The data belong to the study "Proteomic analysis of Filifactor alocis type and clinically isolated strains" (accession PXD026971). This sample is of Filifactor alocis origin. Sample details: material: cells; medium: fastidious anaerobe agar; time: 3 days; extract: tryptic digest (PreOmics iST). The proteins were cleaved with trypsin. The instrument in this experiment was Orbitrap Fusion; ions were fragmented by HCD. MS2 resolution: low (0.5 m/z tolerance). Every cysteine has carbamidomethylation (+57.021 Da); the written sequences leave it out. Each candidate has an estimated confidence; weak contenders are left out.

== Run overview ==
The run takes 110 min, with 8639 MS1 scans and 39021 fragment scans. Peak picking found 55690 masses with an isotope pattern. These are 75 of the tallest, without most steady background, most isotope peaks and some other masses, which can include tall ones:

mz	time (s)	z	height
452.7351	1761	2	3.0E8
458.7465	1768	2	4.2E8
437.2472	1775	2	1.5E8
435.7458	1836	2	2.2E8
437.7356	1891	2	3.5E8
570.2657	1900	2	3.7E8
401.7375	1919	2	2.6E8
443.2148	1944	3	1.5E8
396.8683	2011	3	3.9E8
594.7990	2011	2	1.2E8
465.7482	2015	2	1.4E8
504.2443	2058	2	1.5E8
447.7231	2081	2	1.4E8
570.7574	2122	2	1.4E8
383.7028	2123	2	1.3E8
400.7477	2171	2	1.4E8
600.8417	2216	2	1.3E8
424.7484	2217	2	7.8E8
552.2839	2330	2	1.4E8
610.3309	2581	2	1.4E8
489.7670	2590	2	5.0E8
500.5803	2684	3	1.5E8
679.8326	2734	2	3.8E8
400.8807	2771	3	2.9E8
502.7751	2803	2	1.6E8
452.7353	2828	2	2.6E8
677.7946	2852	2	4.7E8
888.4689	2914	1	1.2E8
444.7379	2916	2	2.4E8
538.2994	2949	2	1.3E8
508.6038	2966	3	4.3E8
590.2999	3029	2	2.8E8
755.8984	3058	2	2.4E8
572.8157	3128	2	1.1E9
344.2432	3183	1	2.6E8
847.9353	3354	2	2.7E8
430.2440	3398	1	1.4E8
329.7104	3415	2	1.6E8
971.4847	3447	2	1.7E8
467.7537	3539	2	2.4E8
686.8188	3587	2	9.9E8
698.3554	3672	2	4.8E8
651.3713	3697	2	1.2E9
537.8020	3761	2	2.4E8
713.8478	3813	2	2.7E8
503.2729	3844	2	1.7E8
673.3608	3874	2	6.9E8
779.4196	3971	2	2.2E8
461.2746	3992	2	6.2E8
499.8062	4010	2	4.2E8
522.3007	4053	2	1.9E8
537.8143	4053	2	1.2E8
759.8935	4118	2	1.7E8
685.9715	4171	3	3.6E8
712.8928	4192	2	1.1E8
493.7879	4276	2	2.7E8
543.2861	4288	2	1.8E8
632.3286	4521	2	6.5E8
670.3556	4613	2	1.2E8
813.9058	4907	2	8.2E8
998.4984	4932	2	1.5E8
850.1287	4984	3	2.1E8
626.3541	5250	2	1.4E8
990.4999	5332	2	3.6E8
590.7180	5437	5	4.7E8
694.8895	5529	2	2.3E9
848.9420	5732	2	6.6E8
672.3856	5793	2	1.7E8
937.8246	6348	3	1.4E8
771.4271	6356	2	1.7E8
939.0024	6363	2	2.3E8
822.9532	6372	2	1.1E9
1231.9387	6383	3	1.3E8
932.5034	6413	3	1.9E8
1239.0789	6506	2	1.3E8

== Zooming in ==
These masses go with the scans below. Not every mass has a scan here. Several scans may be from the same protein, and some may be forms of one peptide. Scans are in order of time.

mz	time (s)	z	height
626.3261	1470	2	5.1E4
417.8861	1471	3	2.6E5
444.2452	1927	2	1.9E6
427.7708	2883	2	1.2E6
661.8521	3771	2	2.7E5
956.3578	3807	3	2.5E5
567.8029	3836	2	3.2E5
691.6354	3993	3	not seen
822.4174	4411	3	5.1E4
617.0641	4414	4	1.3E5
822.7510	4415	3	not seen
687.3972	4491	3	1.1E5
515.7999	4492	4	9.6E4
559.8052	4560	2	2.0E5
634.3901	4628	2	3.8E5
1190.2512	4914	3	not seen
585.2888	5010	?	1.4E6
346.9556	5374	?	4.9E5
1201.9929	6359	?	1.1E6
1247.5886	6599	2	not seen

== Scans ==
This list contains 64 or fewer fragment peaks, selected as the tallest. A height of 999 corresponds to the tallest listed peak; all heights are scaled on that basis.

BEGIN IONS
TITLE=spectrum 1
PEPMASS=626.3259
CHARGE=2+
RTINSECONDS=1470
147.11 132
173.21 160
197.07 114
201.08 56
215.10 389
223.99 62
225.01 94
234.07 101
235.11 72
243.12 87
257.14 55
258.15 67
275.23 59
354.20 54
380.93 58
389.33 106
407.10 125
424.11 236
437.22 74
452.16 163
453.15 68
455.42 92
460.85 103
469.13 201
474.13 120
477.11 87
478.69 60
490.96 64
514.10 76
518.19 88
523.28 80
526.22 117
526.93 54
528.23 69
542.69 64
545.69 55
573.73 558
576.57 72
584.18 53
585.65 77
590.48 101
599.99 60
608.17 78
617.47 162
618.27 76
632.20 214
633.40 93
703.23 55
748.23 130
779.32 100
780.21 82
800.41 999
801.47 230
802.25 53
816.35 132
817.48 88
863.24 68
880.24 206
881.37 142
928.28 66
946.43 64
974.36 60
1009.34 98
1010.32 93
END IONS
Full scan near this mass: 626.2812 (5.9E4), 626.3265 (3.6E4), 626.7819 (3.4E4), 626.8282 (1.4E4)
Peak identities: 173.21 is a2 | 201.08 is b2 | 424.11 is a4 | 452.16 is b4 | 453.15 is b4 13C | 477.11 is y4 | 526.22 is y9^2+ | 590.48 is y5 | 617.47 is prec-18^2+ | 800.41 is y7 | 801.47 is y7 13C | 946.43 is b9-17
Putative peptide: AENHPIISTNR (very high, 98%)
Source protein: HTH domain protein (HMPREF0389_01268, D6GT30)

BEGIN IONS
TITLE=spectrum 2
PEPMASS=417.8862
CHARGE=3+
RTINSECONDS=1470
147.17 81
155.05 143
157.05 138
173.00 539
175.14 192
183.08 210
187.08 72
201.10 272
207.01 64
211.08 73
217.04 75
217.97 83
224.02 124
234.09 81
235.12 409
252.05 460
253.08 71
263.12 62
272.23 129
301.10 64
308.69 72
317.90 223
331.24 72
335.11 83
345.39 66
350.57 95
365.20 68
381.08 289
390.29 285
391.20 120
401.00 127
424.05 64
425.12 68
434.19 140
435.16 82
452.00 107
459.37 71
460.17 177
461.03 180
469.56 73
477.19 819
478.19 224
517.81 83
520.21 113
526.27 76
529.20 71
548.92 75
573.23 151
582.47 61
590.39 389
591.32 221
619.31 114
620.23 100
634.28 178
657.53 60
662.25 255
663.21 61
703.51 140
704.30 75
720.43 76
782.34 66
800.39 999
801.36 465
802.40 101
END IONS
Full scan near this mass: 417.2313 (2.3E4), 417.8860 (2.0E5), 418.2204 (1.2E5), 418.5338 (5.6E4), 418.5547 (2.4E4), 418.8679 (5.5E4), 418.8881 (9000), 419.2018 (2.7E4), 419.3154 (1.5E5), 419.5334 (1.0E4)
Same neutral mass as scan 1, in a different charge state and at about the same time. Recurring here: that scan's b2, y4, y5, y7 and y9^2+.
Peak identities: 157.05 is y1-18 | 173.00 is a2 | 175.14 is y1 | 183.08 is b2-18 | 201.10 is b2 | 272.23 is y2-17 | 390.29 is y3 | 401.00 is y7^2+ | 434.19 is b4-18 | 469.56 is y8^2+ | 477.19 is y4 | 478.19 is y4 13C | 526.27 is y9^2+ | 590.39 is y5 | 662.25 is b6 | 663.21 is b6 13C | 703.51 is y6 | 800.39 is y7 | 801.36 is y7 13C
Putative peptide: AENHPIISTNR (very high, 99%)
Source protein: HTH domain protein (HMPREF0389_01268, D6GT30)

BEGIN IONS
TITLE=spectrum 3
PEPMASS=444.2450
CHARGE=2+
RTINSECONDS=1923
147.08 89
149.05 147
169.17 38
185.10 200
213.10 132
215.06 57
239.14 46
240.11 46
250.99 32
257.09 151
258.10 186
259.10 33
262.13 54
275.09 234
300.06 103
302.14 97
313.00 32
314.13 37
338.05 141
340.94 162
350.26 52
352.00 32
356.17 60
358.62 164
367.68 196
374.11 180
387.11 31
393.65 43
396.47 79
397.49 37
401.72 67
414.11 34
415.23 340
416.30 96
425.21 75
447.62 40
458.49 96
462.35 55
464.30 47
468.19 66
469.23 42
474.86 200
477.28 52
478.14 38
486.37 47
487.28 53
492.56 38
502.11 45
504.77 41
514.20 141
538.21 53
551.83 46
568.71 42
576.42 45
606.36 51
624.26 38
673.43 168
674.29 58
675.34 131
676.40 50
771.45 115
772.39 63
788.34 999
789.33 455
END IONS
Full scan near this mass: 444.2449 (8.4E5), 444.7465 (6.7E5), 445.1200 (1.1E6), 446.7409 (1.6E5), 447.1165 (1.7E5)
Peak identities: nothing assigned
Putative peptide: unknown

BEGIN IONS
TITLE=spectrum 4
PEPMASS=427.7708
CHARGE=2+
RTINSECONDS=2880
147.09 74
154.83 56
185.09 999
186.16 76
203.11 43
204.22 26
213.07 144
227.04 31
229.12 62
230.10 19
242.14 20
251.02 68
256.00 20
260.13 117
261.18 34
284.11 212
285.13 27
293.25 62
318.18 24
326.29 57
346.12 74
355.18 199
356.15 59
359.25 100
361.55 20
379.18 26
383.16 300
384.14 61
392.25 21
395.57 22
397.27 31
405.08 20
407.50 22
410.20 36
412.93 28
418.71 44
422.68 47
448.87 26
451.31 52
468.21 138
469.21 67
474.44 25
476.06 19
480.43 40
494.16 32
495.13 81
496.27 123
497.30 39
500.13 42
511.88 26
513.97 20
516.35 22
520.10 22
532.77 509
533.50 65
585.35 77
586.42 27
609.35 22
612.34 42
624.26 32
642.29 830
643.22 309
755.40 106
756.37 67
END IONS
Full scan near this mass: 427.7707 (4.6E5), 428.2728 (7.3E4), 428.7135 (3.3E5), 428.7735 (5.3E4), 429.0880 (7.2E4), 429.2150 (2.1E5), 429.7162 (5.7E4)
Peak identities: 147.09 is y1 | 185.09 is a2 | 213.07 is b2 | 260.13 is y2 | 284.11 is y5-18^2+ | 359.25 is y3 | 468.21 is a5 | 496.27 is b5 | 497.30 is b5 13C | 585.35 is y5 | 586.42 is y5 13C | 642.29 is y6 | 643.22 is y6 13C | 755.40 is y7 | 756.37 is y7 13C
Putative peptide: VIGPEVIK (high, 85%)
Source protein: UDP-N-acetylglucosamine 1-carboxyvinyltransferase (murA, D6GR71)

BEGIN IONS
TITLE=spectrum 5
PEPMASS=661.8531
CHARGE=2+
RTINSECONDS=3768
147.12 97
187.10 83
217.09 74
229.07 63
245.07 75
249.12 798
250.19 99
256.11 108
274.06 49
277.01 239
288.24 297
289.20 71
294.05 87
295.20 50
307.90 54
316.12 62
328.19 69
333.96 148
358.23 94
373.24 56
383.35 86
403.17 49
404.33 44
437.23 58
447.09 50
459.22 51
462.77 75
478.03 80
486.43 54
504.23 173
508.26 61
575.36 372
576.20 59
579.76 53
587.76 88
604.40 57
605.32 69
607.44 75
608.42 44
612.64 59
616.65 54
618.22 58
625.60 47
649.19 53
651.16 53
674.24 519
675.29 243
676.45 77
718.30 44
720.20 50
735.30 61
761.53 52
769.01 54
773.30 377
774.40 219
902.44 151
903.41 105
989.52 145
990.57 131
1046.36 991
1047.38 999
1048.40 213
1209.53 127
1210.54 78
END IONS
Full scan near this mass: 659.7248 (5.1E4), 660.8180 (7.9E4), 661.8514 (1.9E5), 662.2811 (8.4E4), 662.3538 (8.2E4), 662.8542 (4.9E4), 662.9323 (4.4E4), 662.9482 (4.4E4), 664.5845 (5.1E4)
Peak identities: 249.12 is a2 | 277.01 is b2 | 288.24 is y2 | 316.12 is b3-18 | 333.96 is b3 | 504.23 is y4 | 575.36 is y5 | 576.20 is y5 13C | 605.32 is y11^2+ | 649.19 is b6 | 674.24 is y6 | 675.29 is y6 13C | 773.30 is y7 | 774.40 is y7 13C | 902.44 is y8 | 903.41 is y8 13C | 989.52 is y9 | 1046.36 is y10 | 1209.53 is y11 | 1210.54 is y11 13C
Putative peptide: LYGSEVVATDLR (very high, 99%)
Source protein: UDP-N-acetylglucosamine 1-carboxyvinyltransferase (murA, D6GR71)

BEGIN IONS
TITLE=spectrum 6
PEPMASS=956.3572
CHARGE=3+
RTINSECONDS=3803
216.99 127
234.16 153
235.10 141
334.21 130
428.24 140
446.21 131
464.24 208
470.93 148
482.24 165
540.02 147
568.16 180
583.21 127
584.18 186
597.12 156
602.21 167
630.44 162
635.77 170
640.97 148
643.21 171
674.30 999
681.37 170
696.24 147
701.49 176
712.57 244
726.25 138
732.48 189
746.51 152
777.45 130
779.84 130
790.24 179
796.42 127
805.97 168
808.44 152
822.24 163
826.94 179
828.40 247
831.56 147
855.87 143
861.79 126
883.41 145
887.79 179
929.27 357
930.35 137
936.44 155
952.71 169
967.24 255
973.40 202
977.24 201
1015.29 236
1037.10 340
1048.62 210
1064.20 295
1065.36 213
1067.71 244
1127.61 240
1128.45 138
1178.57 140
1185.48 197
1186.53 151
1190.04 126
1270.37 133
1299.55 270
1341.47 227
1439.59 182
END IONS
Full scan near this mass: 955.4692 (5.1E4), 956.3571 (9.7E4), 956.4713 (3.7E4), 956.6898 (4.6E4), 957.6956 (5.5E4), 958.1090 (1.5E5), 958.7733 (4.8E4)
Peak identities: nothing assigned
Putative peptide: no peptide assigned

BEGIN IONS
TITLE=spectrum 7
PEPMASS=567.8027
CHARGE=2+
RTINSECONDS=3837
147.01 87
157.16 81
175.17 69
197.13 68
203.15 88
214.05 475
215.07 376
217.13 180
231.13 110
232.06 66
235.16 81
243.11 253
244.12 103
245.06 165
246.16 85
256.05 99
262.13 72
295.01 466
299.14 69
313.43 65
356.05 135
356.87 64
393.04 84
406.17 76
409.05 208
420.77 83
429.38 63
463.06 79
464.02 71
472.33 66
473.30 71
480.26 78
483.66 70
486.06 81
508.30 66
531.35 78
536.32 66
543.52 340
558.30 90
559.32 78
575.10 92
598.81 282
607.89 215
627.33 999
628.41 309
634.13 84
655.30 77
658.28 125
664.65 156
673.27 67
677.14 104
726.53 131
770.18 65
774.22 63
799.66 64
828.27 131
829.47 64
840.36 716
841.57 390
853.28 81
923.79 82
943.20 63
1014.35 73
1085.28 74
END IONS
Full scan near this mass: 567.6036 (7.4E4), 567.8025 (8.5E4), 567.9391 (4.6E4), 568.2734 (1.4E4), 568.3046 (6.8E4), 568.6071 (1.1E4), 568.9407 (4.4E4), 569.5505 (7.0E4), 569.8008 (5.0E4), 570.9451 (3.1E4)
Peak identities: 175.17 is y1 | 295.01 is b2 | 409.05 is b3 | 420.77 is y7^2+ | 627.33 is y5 | 628.41 is y5 13C | 840.36 is y7
Putative peptide: FM[Oxidation]NVPELIR (high, 95%)
Source protein: UDP-N-acetylglucosamine 1-carboxyvinyltransferase (murA, D6GR71)

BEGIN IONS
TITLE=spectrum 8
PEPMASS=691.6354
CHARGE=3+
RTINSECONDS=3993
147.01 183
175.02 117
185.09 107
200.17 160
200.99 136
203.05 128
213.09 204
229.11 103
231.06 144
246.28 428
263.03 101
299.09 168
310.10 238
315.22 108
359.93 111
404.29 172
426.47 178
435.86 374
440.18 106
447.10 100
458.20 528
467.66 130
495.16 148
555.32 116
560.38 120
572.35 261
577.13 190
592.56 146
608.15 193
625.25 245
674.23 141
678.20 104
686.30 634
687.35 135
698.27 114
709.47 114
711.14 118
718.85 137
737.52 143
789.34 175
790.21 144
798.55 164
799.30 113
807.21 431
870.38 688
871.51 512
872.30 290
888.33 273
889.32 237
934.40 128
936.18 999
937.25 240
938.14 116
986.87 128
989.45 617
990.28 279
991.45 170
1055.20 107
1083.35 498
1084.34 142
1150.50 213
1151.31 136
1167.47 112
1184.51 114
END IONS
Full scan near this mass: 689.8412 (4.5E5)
Peak identities: nothing assigned
Putative peptide: none found

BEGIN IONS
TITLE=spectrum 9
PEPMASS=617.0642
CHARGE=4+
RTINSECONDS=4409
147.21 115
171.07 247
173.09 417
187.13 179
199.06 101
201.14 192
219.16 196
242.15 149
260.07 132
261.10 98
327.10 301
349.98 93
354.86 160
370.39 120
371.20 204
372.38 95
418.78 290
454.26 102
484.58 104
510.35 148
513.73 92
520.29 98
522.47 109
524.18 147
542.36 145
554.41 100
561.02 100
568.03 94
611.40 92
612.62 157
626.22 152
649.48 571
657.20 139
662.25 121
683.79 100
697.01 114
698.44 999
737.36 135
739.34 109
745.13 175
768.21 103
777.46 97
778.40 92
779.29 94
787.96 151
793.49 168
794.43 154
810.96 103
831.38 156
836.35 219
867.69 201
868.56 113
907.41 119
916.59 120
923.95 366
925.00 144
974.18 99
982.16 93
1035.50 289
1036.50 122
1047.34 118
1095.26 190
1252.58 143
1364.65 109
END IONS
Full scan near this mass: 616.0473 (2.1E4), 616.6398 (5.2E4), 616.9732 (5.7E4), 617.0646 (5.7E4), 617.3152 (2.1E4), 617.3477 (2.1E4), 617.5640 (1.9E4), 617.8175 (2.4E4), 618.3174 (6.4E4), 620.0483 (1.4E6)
Peak identities: 147.21 is y1 | 173.09 is b2 | 242.15 is b3-18 | 260.07 is b3 | 370.39 is y6^2+ | 418.78 is y7^2+ | 454.26 is y8^2+ | 520.29 is b5 | 554.41 is y15^3+ | 649.48 is y18^3+ | 662.25 is y12^2+ | 698.44 is y19^3+ | 739.34 is y6 | 831.38 is y15^2+ | 836.35 is y7 | 907.41 is y8 | 923.95 is y17^2+ | 1047.34 is y19^2+
Putative peptide: GDSLFVDASHITSVEAPHELVNK (very high, 99%)
Source protein: UDP-N-acetylglucosamine 1-carboxyvinyltransferase (murA, D6GR71)

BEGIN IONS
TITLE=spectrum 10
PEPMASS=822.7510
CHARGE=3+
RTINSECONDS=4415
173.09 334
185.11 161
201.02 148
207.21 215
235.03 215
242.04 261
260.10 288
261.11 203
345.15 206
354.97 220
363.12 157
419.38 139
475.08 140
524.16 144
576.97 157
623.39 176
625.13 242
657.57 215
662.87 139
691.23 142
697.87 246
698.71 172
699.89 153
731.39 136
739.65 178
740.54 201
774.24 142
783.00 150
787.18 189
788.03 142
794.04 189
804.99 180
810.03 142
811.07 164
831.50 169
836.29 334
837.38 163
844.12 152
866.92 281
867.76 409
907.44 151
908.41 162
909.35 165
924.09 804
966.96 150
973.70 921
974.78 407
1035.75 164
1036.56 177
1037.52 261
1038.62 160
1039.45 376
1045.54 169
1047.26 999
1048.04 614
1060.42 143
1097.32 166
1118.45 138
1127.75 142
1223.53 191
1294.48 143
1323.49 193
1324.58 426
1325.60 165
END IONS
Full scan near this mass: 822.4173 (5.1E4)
Peak identities: 173.09 is b2 | 242.04 is b3-18 | 260.10 is b3 | 345.15 is a4 | 836.29 is y7 | 837.38 is y7 13C | 866.92 is y16^2+ | 907.44 is y8 | 924.09 is y17^2+ | 973.70 is y18^2+ | 1036.56 is y9 | 1047.26 is y19^2+ | 1118.45 is y10-17 | 1323.49 is y12
Putative peptide: GDSLFVDASHITSVEAPHELVNK at M+1 (low, 50%); GDSLFVDASHITSVEAPHELVN[Deamidated]K (low, 45%)
Deamidation and a 13C precursor both add about 1 Da.
Source protein: UDP-N-acetylglucosamine 1-carboxyvinyltransferase (murA, D6GR71)

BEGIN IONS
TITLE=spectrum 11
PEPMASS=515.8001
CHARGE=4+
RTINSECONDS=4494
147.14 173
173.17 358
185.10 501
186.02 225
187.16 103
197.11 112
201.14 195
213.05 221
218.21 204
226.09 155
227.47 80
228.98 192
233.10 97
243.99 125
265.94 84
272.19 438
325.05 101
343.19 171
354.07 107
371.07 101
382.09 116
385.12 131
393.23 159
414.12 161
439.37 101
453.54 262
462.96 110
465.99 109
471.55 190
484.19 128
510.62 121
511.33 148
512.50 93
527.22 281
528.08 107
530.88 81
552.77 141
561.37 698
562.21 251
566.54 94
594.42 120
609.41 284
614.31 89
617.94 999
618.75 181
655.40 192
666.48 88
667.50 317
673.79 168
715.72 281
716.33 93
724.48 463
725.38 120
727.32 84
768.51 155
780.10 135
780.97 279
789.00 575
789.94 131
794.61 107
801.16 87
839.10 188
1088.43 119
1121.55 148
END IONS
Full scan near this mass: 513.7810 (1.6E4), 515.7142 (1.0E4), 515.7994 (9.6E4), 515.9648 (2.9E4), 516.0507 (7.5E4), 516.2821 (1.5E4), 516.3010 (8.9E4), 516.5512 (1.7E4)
Peak identities: 147.14 is y1 | 173.17 is b2 | 201.14 is y2-17 | 218.21 is y2 | 272.19 is b3 | 385.12 is b4 or y7^2+ | 453.54 is y8^2+ | 484.19 is b5 | 527.22 is y5 | 528.08 is y5 13C | 561.37 is y10^2+ | 617.94 is y11^2+ | 655.40 is y6 | 667.50 is y12^2+ | 724.48 is y13^2+ | 727.32 is b7 | 768.51 is y7 | 789.00 is y14^2+ | 1121.55 is y10
Putative peptide: GDVLVENVITDHIKPVIAK (very high, 99%)
Source protein: UDP-N-acetylglucosamine 1-carboxyvinyltransferase (murA, D6GR71)

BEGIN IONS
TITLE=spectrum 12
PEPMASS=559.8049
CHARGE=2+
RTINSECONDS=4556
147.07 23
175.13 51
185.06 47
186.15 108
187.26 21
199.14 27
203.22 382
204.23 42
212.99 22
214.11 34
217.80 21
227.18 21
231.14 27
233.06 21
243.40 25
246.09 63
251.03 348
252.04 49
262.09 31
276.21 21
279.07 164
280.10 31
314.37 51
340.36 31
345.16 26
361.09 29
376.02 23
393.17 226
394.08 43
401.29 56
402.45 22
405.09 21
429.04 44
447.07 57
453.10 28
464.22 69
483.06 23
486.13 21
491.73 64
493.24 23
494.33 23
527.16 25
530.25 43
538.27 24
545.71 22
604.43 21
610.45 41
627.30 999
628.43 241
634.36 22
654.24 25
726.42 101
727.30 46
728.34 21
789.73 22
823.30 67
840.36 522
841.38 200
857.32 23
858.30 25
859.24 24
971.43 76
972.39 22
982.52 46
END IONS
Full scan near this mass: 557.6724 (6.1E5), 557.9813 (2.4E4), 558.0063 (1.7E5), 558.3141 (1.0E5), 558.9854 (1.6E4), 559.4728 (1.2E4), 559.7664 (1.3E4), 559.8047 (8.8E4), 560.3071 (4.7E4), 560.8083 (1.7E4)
Relative to scan 7, the neutral mass is about 16.00 Da lighter. Shared peaks include that scan's y1, y5 and y7. Moved by the same mass: scan 7's b2 to 279.07, b3 to 393.17.
Peak identities: 175.13 is y1 | 251.03 is a2 | 279.07 is b2 | 376.02 is b3-17 | 393.17 is b3 | 394.08 is b3 13C | 401.29 is y3 | 402.45 is y3 13C | 530.25 is y4 | 627.30 is y5 | 628.43 is y5 13C | 726.42 is y6 | 727.30 is y6 13C | 840.36 is y7 | 841.38 is y7 13C | 971.43 is y8 | 972.39 is y8 13C
Putative peptide: FMNVPELIR (very high, 99%)
Source protein: UDP-N-acetylglucosamine 1-carboxyvinyltransferase (murA, D6GR71)

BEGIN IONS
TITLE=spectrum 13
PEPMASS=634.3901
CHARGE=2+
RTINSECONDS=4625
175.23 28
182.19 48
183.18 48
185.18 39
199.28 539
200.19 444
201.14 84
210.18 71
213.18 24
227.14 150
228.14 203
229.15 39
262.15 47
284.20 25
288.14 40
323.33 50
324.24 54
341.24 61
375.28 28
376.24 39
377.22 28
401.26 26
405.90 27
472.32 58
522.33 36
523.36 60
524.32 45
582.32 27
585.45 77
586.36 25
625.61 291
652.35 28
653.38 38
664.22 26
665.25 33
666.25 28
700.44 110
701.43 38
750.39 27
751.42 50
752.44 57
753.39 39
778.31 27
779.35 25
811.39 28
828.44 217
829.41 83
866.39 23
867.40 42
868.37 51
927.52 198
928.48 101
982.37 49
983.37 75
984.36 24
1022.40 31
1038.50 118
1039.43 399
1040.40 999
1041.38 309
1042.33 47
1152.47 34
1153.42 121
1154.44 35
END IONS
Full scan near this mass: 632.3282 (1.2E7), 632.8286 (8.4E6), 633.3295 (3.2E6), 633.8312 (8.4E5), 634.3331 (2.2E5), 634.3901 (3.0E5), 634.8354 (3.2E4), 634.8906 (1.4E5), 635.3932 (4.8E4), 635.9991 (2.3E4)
Peak identities: 175.23 is y1 | 210.18 is b2-18 | 228.14 is b2 | 288.14 is y2 | 323.33 is b3-18 | 324.24 is b3-17 | 341.24 is b3 | 401.26 is y3 | 472.32 is y4 | 585.45 is y5 | 586.36 is y5 13C | 625.61 is prec-18^2+ | 700.44 is y6 | 701.43 is y6 13C | 811.39 is y7-17 | 828.44 is y7 | 829.41 is y7 13C | 867.40 is b8 | 927.52 is y8 | 928.48 is y8 13C | 1040.40 is y9 | 1041.38 is y9 13C
Putative peptide: QVIVQDIAILR (very high, 99%)
Source protein: HTH domain protein (HMPREF0389_01268, D6GT30)

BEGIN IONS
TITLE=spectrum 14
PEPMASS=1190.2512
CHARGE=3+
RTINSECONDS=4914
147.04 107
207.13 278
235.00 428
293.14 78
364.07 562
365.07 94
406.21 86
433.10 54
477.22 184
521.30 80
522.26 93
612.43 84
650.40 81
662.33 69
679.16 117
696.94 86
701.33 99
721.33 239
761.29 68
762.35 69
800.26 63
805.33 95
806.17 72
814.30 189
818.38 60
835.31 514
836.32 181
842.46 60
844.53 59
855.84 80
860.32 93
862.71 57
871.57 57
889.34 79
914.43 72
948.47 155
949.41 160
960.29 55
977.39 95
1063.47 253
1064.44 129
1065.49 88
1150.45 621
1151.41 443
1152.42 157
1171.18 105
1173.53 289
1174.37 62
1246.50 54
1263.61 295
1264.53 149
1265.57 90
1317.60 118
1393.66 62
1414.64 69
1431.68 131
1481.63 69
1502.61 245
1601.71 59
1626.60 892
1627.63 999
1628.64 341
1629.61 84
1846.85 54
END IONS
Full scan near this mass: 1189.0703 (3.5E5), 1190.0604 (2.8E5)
Peak identities: nothing assigned
Putative peptide: no reliable match

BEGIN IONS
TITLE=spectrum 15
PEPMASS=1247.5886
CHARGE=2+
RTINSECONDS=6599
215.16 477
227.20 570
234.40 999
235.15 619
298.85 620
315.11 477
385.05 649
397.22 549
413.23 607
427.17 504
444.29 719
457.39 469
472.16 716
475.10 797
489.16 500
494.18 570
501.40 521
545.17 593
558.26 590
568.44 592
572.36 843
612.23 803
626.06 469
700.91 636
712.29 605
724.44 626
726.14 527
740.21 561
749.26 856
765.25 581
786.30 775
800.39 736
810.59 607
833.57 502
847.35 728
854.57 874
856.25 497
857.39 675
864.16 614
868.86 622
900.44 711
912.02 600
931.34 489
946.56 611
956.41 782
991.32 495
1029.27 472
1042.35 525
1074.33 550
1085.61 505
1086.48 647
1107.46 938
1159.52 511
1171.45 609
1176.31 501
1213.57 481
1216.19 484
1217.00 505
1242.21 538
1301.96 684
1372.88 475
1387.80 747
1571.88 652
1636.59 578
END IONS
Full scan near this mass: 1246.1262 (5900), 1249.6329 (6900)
Peak identities: nothing assigned
Putative peptide: not identified

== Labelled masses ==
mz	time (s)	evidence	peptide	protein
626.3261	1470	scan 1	AENHPIISTNR	HTH domain protein (D6GT30)
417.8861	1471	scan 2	AENHPIISTNR	HTH domain protein (D6GT30)
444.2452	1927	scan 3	unknown	-
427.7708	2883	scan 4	VIGPEVIK	murA
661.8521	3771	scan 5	LYGSEVVATDLR	murA
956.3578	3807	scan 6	unknown	-
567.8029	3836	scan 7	FM[Oxidation]NVPELIR	murA
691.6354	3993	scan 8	unknown	-
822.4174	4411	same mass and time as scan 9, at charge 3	GDSLFVDASHITSVEAPHELVNK	murA
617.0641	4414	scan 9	GDSLFVDASHITSVEAPHELVNK	murA
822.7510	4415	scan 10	GDSLFVDASHITSVEAPHELVNK at M+1 (uncertain)	murA
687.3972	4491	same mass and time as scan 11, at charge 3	GDVLVENVITDHIKPVIAK	murA
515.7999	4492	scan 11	GDVLVENVITDHIKPVIAK	murA
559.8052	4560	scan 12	FMNVPELIR	murA
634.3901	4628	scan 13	QVIVQDIAILR	HTH domain protein (D6GT30)
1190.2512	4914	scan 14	unknown	-
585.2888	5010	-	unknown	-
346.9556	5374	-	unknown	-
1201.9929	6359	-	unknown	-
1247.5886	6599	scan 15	unknown	-

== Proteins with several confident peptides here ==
- Scans 1, 2 and 13: 2 peptides of HTH domain protein (HMPREF0389_01268, D6GT30). These scans cover residues 38-59 of its 176 residues.
- Scans 4, 5, 7, 9, 10, 11 and 12: 5 peptides of UDP-N-acetylglucosamine 1-carboxyvinyltransferase (murA, D6GR71). These scans cover residues 74-96, 259-277, 294-301, 343-351 and 371-382 of its 429 residues.